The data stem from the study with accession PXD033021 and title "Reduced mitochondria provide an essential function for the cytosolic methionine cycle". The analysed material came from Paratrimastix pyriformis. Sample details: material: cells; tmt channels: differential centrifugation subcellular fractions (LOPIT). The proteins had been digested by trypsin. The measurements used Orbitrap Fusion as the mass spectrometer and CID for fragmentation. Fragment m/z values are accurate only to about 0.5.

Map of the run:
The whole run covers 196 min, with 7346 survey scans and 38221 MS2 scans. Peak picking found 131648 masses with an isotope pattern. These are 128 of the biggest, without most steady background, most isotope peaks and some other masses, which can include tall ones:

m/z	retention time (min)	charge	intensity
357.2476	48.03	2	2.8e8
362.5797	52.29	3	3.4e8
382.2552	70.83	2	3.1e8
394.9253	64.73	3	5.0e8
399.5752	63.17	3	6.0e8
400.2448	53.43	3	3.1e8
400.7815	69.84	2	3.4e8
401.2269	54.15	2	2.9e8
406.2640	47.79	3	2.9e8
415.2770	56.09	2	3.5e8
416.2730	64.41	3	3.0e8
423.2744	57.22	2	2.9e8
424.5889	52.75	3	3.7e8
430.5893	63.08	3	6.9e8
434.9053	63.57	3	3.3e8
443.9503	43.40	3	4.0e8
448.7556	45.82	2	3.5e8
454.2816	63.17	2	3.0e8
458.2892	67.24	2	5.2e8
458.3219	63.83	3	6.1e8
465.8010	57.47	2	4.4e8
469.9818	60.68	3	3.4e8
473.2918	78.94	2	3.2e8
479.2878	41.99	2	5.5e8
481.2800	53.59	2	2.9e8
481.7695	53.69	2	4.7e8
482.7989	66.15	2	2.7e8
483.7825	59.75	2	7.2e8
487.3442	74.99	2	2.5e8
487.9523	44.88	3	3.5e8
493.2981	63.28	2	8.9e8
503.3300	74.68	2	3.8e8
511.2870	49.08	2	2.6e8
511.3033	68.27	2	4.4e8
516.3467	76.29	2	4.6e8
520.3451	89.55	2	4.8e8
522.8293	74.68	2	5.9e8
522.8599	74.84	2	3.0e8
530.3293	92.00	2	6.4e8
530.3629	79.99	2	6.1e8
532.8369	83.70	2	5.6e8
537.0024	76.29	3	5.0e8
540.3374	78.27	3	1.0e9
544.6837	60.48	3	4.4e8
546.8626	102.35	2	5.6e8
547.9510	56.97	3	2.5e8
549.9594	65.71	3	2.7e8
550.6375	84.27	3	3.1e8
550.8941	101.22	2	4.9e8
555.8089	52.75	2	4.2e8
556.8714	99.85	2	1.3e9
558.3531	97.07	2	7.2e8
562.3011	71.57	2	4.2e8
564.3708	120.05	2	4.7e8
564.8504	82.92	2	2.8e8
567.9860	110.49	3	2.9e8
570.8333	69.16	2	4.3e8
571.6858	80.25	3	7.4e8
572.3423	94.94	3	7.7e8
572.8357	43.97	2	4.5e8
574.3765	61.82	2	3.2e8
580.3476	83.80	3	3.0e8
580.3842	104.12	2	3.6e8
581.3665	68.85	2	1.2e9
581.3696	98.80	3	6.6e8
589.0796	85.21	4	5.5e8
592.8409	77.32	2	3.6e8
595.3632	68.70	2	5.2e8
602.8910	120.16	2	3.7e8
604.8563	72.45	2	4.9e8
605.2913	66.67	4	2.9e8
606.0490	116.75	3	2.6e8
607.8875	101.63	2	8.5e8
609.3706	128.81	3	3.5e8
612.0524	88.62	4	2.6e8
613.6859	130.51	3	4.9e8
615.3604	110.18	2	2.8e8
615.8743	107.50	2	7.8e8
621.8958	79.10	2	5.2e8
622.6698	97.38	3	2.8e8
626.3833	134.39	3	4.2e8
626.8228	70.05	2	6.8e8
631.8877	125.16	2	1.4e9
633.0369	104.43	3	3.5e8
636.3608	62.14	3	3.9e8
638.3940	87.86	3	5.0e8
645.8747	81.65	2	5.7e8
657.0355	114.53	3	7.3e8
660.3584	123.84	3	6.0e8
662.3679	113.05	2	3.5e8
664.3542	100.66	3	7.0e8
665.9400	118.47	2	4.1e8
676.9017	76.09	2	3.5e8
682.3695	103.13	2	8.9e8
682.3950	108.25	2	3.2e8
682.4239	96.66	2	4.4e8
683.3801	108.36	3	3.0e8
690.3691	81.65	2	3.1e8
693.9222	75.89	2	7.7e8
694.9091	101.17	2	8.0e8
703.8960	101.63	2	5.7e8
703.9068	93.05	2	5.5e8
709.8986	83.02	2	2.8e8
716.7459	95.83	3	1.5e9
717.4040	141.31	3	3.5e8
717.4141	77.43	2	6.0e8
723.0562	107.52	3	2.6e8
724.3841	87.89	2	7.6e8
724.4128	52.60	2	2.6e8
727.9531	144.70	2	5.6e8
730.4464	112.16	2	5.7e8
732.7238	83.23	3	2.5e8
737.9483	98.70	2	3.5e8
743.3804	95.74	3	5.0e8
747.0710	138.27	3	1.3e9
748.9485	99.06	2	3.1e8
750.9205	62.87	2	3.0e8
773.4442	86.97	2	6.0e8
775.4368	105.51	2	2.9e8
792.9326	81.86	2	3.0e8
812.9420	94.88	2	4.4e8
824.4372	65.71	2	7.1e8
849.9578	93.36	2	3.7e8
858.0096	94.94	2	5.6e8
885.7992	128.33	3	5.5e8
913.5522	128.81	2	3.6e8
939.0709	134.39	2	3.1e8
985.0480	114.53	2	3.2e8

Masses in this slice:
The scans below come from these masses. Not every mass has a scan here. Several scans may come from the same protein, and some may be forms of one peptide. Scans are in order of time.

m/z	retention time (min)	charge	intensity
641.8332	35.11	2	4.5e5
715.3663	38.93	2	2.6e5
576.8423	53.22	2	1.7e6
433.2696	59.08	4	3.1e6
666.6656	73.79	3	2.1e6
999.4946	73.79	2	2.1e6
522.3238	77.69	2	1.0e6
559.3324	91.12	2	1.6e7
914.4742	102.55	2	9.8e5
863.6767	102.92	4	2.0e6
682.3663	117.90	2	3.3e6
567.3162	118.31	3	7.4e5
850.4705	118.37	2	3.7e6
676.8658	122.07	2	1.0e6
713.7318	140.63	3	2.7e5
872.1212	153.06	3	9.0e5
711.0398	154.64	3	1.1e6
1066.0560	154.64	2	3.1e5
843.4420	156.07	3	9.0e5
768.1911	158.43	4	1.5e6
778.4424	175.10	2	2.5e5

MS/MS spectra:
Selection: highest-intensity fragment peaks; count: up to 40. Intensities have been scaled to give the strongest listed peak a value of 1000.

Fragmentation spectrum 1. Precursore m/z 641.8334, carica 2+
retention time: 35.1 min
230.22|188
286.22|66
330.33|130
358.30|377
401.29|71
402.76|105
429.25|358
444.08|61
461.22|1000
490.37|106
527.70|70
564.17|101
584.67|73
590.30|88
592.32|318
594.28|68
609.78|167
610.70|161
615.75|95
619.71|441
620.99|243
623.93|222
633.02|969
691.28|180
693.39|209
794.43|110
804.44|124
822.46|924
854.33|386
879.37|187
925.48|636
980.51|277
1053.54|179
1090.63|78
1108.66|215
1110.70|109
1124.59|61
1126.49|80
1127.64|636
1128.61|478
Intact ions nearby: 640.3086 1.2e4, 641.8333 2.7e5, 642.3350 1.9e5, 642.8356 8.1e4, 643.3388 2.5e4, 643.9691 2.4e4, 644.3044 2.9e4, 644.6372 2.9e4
Ion assignments: 461.22 y4; 590.30 y5; 691.28 y6; 854.33 y7; 925.48 y8; 358.30 b1; 429.25 b2; 592.32 b3; 693.39 b4; 822.46 b5; 879.37 b6; 980.51 b7; 1108.66 b8; 286.22 y2-NH3; 444.08 y4-NH3; 804.44 b5-H2O; 1090.63 b8-H2O; 330.33 a1; 401.29 a2; 794.43 a5; 633.02 prec-H2O++
Hits:
#1 (+229.16)-QAYTEGTQR (0.99)
Source protein: Pre-mRNA-processing factor 6 (PAPYR_10087, A0ABQ8U9I2)

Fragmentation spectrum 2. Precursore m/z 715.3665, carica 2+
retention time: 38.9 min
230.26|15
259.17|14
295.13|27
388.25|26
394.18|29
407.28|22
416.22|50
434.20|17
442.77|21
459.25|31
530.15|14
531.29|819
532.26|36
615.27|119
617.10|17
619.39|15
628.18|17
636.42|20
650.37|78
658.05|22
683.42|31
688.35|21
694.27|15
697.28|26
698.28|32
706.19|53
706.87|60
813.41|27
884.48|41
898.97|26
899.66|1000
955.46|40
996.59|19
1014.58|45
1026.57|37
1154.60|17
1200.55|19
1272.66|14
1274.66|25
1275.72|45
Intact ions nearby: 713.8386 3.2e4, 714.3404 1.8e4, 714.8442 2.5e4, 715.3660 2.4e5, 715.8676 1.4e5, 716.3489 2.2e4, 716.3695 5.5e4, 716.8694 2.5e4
Ion assignments: 688.35 y7; 899.66 y9; 1014.58 y10; 416.22 b2; 531.29 b3; 813.41 b6; 884.48 b7; 955.46 b8; 1026.57 b9; 1154.60 b10; 388.25 a2; 532.26 b3 isotope
Hits:
#1 (+229.16)-GEDPNAAAAQTR (0.99)
Source protein: UPF0769 protein C21orf59 (PAPYR_7799, A0ABQ8UFH2)

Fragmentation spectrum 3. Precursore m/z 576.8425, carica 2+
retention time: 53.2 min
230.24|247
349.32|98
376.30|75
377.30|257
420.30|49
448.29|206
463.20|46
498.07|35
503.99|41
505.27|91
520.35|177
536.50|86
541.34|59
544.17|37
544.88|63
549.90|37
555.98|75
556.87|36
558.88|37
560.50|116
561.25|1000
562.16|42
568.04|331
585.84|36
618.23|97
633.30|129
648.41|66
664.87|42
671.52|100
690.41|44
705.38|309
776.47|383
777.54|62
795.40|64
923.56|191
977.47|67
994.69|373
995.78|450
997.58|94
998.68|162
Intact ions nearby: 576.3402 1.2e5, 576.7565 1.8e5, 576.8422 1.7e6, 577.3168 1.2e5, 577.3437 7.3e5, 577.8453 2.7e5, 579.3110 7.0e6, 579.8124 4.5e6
Ion assignments: 376.30 y1; 463.20 y2; 520.35 y3; 648.41 y4; 705.38 y5; 776.47 y6; 377.30 b1; 448.29 b2; 505.27 b3; 633.30 b4; 690.41 b5; 349.32 a1; 420.30 a2; 568.04 prec-H2O++
Hits:
#1 (+229.16)-FAGQGSK(+229.16) (0.99)
Source protein: 77 kDa echinoderm microtubule-associated protein (PAPYR_3191, A0ABQ8UN01)

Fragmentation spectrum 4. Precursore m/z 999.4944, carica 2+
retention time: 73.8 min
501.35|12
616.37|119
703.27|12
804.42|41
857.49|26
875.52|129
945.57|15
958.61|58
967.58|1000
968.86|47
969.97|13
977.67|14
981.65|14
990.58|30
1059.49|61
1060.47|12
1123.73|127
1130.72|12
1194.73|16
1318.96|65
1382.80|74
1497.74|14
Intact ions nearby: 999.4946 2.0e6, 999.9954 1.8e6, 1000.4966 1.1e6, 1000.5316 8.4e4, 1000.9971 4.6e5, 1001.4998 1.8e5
Ion assignments: 1123.73 y10; 1382.80 y13; 501.35 b3; 616.37 b4; 804.42 b6; 875.52 b7; 857.49 b7-H2O; 990.58 prec-H2O++
Hits:
#1 (+229.16)-GTIDSTAPPNASSM(+15.99)TFR (0.90)
Source protein: 77 kDa echinoderm microtubule-associated protein (PAPYR_3191, A0ABQ8UN01)

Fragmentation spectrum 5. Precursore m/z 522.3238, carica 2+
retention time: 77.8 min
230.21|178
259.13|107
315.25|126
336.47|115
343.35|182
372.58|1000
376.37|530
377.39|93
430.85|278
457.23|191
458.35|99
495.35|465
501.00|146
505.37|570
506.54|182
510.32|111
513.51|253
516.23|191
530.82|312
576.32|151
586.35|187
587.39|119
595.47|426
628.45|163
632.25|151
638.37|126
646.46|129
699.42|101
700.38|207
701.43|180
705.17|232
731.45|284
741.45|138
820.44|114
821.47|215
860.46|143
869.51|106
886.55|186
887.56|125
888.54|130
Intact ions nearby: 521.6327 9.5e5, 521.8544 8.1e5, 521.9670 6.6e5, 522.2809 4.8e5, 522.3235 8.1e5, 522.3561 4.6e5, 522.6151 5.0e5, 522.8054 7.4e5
Ion assignments: 343.35 b1; 699.42 b4; 869.51 b6; 315.25 a1; 458.35 y4 or b2; 586.35 b3 or y5; 513.51 prec-H2O++
Hits:
#1 (+229.16)-LDQLLGR (0.80)
#2 (+229.16)-LDLAQVR (0.05)
#3 anything else (0.15)
More than one sequence is compatible with the scan.
Source protein: Pre-mRNA-processing factor 6 (PAPYR_10087, A0ABQ8U9I2), if the peptide is right

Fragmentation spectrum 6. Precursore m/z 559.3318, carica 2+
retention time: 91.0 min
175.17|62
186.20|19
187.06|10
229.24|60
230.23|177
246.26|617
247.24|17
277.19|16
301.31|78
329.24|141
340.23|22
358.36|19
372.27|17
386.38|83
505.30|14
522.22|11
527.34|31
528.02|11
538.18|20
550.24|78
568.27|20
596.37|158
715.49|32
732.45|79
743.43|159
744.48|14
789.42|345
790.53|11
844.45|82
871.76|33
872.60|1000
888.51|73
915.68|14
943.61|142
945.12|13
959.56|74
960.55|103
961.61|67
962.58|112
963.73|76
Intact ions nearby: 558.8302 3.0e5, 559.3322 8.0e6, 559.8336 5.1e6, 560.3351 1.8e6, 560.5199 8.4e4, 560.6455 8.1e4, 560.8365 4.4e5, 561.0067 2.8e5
Ion assignments: 175.17 y1; 246.26 y2; 732.45 y6; 789.42 y7; 329.24 b1; 386.38 b2; 596.37 b4; 743.43 b5; 872.60 b6; 943.61 b7; 229.24 y2-NH3; 301.31 a1; 550.24 prec-H2O++; 744.48 b5 isotope; 790.53 y7 isotope
Hits:
#1 (+229.16)-VGPLFEAR (0.99)
Source protein: Vault protein inter-alpha-trypsin domain (PAPYR_5583, A0ABQ8ULP1)

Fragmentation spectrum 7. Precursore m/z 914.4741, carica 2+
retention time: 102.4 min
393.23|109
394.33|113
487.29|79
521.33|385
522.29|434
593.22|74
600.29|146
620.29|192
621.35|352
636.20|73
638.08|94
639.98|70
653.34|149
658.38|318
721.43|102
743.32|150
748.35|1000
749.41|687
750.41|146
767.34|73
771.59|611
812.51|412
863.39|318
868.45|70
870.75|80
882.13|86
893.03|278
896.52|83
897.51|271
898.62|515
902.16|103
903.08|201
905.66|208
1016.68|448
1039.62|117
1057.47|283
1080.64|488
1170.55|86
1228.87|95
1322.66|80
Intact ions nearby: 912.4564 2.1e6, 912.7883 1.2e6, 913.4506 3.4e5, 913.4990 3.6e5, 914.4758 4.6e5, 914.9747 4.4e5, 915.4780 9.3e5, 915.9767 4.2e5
Ion assignments: 748.35 y6; 863.39 y7; 1057.47 y9; 1170.55 y10; 658.38 b5; 771.59 b6; 868.45 b7; 1080.64 b9; 905.66 prec-H2O++
Hits:
#1 (+229.16)-ASVGNLPPN(+0.98)GWAC(+57.02)VR (0.75)
#2 anything else (0.25)
Source protein: Vault protein inter-alpha-trypsin domain (PAPYR_5583, A0ABQ8ULP1), if the peptide is right

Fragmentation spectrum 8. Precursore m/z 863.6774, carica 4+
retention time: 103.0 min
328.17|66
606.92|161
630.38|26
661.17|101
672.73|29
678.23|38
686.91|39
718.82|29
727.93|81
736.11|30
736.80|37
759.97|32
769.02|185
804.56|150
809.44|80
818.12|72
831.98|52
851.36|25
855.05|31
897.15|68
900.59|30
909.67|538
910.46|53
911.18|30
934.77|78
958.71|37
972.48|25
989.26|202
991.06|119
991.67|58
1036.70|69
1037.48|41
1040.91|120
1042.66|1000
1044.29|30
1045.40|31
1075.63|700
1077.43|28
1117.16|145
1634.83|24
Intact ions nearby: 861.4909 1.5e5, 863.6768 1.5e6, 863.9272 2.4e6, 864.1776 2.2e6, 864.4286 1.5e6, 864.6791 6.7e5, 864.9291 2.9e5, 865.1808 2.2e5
Ion assignments: 972.48 y8; 804.56 y15++; 909.67 y17++; 606.92 y17+++; 991.06 y18++; 661.17 y18+++; 1040.91 y19++; 934.77 y25+++; 989.26 y26+++; 1042.66 y27+++; 1075.63 y28+++; 328.17 b3; 630.38 b10++; 686.91 b11++; 1634.83 b13; 818.12 b13++; 958.71 b16++; 900.59 y17-H2O++; 769.02 y14++ or y21-H2O+++
Hits:
#1 NNVC(+57.02)YLNDHEIVYPIAGTAVVHNVVNNEQR (0.90)
Source protein: 77 kDa echinoderm microtubule-associated protein (PAPYR_3191, A0ABQ8UN01)

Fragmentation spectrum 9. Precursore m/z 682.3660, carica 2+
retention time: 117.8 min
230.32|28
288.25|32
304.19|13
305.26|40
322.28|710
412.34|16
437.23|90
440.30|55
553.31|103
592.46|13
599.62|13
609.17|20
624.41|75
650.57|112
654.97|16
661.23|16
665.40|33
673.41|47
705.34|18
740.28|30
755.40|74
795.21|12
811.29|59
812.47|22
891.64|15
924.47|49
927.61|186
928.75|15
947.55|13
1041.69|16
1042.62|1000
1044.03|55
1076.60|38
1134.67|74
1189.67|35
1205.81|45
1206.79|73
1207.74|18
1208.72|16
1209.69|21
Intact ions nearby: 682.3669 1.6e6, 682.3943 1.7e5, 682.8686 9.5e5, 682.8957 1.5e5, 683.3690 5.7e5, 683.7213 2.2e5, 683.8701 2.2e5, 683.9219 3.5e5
Ion assignments: 322.28 y2; 437.23 y3; 609.17 y5; 740.28 y6; 811.29 y7; 924.47 y8; 440.30 b2; 553.31 b3; 624.41 b4; 755.40 b5; 927.61 b7; 1042.62 b8; 1189.67 b9; 412.34 a2; 673.41 prec-H2O++; 928.75 b7 isotope
Hits:
#1 (+229.16)-PLLAMGDDFR (0.99)
Source protein: 77 kDa echinoderm microtubule-associated protein (PAPYR_3191, A0ABQ8UN01)

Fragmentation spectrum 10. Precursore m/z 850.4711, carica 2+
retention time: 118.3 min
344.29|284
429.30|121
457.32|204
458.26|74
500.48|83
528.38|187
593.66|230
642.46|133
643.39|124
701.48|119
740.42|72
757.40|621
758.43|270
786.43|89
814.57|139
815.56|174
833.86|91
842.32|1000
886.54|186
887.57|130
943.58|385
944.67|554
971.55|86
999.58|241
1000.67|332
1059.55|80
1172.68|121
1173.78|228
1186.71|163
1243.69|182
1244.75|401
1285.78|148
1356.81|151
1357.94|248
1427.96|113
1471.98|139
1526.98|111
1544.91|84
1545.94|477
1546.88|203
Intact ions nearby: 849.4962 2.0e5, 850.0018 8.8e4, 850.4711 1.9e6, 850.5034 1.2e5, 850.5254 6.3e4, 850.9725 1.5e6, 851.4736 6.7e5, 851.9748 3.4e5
Ion assignments: 701.48 y6; 814.57 y7; 943.58 y8; 1172.68 y10; 1243.69 y11; 1356.81 y12; 344.29 b1; 457.32 b2; 528.38 b3; 642.46 b4; 757.40 b5; 886.54 b6; 999.58 b7; 740.42 b5-NH3; 429.30 a2; 500.48 a3; 971.55 a7; 842.32 prec-NH3++; 458.26 b2 isotope; 758.43 b5 isotope; 887.57 b6 isotope
Hits:
#1 (+229.16)-NLANDELWVAAVR (0.99)
Source protein: Pre-mRNA-processing factor 6 (PAPYR_10087, A0ABQ8U9I2)

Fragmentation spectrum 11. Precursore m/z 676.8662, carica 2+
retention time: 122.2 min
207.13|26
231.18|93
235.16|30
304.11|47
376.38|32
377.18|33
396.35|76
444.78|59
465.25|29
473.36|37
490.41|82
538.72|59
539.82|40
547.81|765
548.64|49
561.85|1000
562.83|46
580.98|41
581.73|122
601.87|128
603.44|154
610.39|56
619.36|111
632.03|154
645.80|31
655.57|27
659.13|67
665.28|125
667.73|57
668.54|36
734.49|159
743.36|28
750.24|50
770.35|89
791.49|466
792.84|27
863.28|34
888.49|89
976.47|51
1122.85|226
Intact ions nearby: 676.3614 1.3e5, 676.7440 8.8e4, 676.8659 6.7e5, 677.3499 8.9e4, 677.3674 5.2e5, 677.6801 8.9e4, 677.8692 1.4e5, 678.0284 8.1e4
Ion assignments: 231.18 y2; 465.25 y4; 619.36 y6; 750.24 y7; 863.28 y8; 976.47 y9; 377.18 b1; 490.41 b2; 603.44 b3; 734.49 b4; 791.49 b5; 888.49 b6; 1122.85 b8; 561.85 b8++; 473.36 b2-NH3
Hits:
#1 (+229.16)-FLLMGPPHPD (0.99)
Source protein: Uncharacterized protein (PAPYR_606, A0ABQ8UU13)

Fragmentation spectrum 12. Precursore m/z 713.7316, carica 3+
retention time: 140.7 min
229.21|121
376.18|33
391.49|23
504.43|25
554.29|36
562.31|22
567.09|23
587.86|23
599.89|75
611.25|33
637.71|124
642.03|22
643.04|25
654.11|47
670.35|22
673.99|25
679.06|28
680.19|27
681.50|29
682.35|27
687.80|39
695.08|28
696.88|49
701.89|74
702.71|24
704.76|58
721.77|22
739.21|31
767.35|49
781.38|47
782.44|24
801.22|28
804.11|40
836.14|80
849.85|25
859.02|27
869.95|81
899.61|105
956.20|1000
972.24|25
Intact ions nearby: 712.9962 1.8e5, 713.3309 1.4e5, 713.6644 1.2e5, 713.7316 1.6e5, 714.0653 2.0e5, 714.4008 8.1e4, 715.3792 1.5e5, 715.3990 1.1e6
Ion assignments: no ion series assigned
Hits: no peptide assigned

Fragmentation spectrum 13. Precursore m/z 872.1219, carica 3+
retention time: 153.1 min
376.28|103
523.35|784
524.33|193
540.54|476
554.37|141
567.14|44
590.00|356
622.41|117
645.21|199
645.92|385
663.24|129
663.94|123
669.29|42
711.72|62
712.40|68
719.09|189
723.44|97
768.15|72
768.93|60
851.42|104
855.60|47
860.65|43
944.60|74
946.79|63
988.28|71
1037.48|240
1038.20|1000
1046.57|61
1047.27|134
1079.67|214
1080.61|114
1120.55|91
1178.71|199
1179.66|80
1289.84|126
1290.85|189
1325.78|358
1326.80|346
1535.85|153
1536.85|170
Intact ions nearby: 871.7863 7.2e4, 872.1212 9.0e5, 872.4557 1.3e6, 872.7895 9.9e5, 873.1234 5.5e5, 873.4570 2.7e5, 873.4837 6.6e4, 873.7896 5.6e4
Ion assignments: 376.28 y1; 523.35 y2; 622.41 y3; 723.44 y4; 851.42 y6; 1079.67 y8; 1289.84 y10; 645.21 y10++; 719.09 y11++; 1038.20 y16++; 669.29 b4; 944.60 b6; 554.37 b7++; 1178.71 b8; 590.00 b8++; 1325.78 b9; 663.24 b9++; 711.72 b10++; 1535.85 b11; 946.79 b15++; 1046.57 b17++; 988.28 b16-H2O++; 540.54 b3 or y8++; 524.33 y2 isotope; 1080.61 y8 isotope; 1179.66 b8 isotope; 1326.80 b9 isotope; 1536.85 b11 isotope
Hits:
#1 (+229.16)-NPVEC(+57.02)DYAFPLPMGATVFK(+229.16) (0.99)
Source protein: Vault protein inter-alpha-trypsin domain (PAPYR_5583, A0ABQ8ULP1)

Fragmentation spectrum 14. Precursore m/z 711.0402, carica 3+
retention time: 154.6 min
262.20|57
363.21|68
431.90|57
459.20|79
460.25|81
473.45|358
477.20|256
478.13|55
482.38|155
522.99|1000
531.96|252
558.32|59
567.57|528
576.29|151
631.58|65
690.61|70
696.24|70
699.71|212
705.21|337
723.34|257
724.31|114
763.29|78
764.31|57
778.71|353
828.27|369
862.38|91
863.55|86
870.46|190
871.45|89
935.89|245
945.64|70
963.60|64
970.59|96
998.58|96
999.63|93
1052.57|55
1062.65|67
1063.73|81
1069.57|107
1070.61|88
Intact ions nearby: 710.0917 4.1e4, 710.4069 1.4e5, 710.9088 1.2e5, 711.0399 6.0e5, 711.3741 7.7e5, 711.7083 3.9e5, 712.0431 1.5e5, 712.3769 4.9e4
Ion assignments: 262.20 y2; 363.21 y3; 477.20 y4; 576.29 y5; 723.34 y6; 870.46 y7; 998.58 y8; 1069.57 y9; 763.29 b5; 862.38 b6; 963.60 b7; 482.38 b7++; 1062.65 b8; 531.96 b8++; 567.57 b9++; 631.58 b10++; 778.71 b12++; 828.27 b13++; 935.89 b15++; 459.20 y4-H2O; 460.25 y4-NH3; 1052.57 y9-NH3; 522.99 b8-H2O++; 478.13 y4 isotope; 724.31 y6 isotope; 871.45 y7 isotope; 1070.61 y9 isotope
Hits:
#1 (+229.16)-DFAAEVTVAQFFVNTSR (0.99)
Source protein: Vault protein inter-alpha-trypsin domain (PAPYR_5583, A0ABQ8ULP1)

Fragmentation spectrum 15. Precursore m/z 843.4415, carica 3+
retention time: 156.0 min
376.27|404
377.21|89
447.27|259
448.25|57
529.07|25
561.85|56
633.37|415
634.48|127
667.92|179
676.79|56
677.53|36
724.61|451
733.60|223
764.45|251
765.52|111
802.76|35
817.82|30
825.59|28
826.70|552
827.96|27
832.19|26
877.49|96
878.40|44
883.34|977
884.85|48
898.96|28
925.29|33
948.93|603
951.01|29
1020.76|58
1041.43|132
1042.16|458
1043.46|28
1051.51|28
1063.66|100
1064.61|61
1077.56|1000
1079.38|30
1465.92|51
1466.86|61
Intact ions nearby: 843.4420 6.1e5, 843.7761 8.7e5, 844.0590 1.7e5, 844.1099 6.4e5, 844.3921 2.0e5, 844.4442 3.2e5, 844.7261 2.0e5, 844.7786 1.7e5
Ion assignments: 376.27 y1; 447.27 y2; 633.37 y3; 764.45 y4; 877.49 y5; 1063.66 y6; 1051.51 b7; 561.85 b8++; 676.79 b10++; 733.60 b11++; 826.70 b12++; 883.34 b13++; 948.93 b14++; 1041.43 b15++; 667.92 b10-H2O++; 724.61 b11-H2O++; 377.21 y1 isotope; 448.25 y2 isotope; 634.48 y3 isotope; 765.52 y4 isotope; 878.40 y5 isotope; 1064.61 y6 isotope
Hits:
#1 (+229.16)-ATTYC(+57.02)PQAETLWLMWAK(+229.16) (0.99)
Source protein: Pre-mRNA-processing factor 6 (PAPYR_10087, A0ABQ8U9I2)

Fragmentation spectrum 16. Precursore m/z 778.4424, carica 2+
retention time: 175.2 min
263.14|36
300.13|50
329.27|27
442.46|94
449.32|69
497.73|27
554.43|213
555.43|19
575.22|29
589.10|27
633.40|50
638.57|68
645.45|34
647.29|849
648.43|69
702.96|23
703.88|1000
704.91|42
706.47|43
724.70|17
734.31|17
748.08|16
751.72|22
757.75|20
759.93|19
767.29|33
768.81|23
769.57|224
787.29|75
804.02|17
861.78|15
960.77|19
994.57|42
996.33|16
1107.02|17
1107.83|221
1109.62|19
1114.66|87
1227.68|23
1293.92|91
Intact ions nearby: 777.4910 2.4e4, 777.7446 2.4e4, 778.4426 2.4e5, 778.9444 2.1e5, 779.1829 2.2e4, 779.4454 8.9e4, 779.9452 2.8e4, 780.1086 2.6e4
Ion assignments: 263.14 y2; 449.32 y3; 1114.66 y9; 1227.68 y10; 329.27 b1; 442.46 b2; 994.57 b7; 1107.83 b8; 1293.92 b9; 751.72 b5-H2O
Hits:
#1 (+229.16)-VIPTEPQIWLM (0.99)
Source protein: Pre-mRNA-processing factor 6 (PAPYR_10087, A0ABQ8U9I2)

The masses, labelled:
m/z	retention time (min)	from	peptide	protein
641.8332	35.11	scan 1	(+229.16)-QAYTEGTQR	Pre-mRNA-processing factor 6 (A0ABQ8U9I2)
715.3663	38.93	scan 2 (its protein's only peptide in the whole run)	(+229.16)-GEDPNAAAAQTR	UPF0769 protein C21orf59 (A0ABQ8UFH2) (rests on one peptide)
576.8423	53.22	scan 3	(+229.16)-FAGQGSK(+229.16)	77 kDa echinoderm microtubule-associated protein (A0ABQ8UN01)
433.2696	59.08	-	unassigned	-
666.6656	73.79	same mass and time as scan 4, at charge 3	(+229.16)-GTIDSTAPPNASSM(+15.99)TFR	77 kDa echinoderm microtubule-associated protein (A0ABQ8UN01)
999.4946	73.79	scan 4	(+229.16)-GTIDSTAPPNASSM(+15.99)TFR	77 kDa echinoderm microtubule-associated protein (A0ABQ8UN01)
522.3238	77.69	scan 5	(+229.16)-LDQLLGR (uncertain)	Pre-mRNA-processing factor 6 (A0ABQ8U9I2), if the peptide is right
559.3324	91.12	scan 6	(+229.16)-VGPLFEAR	Vault protein inter-alpha-trypsin domain (A0ABQ8ULP1)
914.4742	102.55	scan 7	(+229.16)-ASVGNLPPN(+0.98)GWAC(+57.02)VR (uncertain)	Vault protein inter-alpha-trypsin domain (A0ABQ8ULP1), if the peptide is right
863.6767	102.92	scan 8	NNVC(+57.02)YLNDHEIVYPIAGTAVVHNVVNNEQR	77 kDa echinoderm microtubule-associated protein (A0ABQ8UN01)
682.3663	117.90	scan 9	(+229.16)-PLLAMGDDFR	77 kDa echinoderm microtubule-associated protein (A0ABQ8UN01)
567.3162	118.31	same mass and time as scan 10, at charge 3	(+229.16)-NLANDELWVAAVR	Pre-mRNA-processing factor 6 (A0ABQ8U9I2)
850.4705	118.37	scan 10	(+229.16)-NLANDELWVAAVR	Pre-mRNA-processing factor 6 (A0ABQ8U9I2)
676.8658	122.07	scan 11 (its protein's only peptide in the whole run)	(+229.16)-FLLMGPPHPD	Uncharacterized protein (A0ABQ8UU13) (rests on one peptide)
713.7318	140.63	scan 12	unassigned	-
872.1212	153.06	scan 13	(+229.16)-NPVEC(+57.02)DYAFPLPMGATVFK(+229.16)	Vault protein inter-alpha-trypsin domain (A0ABQ8ULP1)
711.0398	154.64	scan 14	(+229.16)-DFAAEVTVAQFFVNTSR	Vault protein inter-alpha-trypsin domain (A0ABQ8ULP1)
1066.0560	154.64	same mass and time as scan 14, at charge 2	(+229.16)-DFAAEVTVAQFFVNTSR	Vault protein inter-alpha-trypsin domain (A0ABQ8ULP1)
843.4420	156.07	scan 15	(+229.16)-ATTYC(+57.02)PQAETLWLMWAK(+229.16)	Pre-mRNA-processing factor 6 (A0ABQ8U9I2)
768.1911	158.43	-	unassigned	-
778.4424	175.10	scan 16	(+229.16)-VIPTEPQIWLM	Pre-mRNA-processing factor 6 (A0ABQ8U9I2)

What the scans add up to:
- Scans 1, 10, 15 and 16: 4 peptides of Pre-mRNA-processing factor 6 (PAPYR_10087, A0ABQ8U9I2). These scans cover residues 88-98, 272-288, 404-412 and 447-459 of its 527 residues. Scan 5 may belong here too.
- Scans 3, 4, 8 and 9: 4 peptides of 77 kDa echinoderm microtubule-associated protein (PAPYR_3191, A0ABQ8UN01). These scans cover residues 48-64, 87-116, 332-338 and 602-611 of its 665 residues.
- Scans 6, 13 and 14: 3 peptides of Vault protein inter-alpha-trypsin domain (PAPYR_5583, A0ABQ8ULP1). These scans cover residues 41-76 and 178-185 of its 975 residues. Scan 7 may belong here too.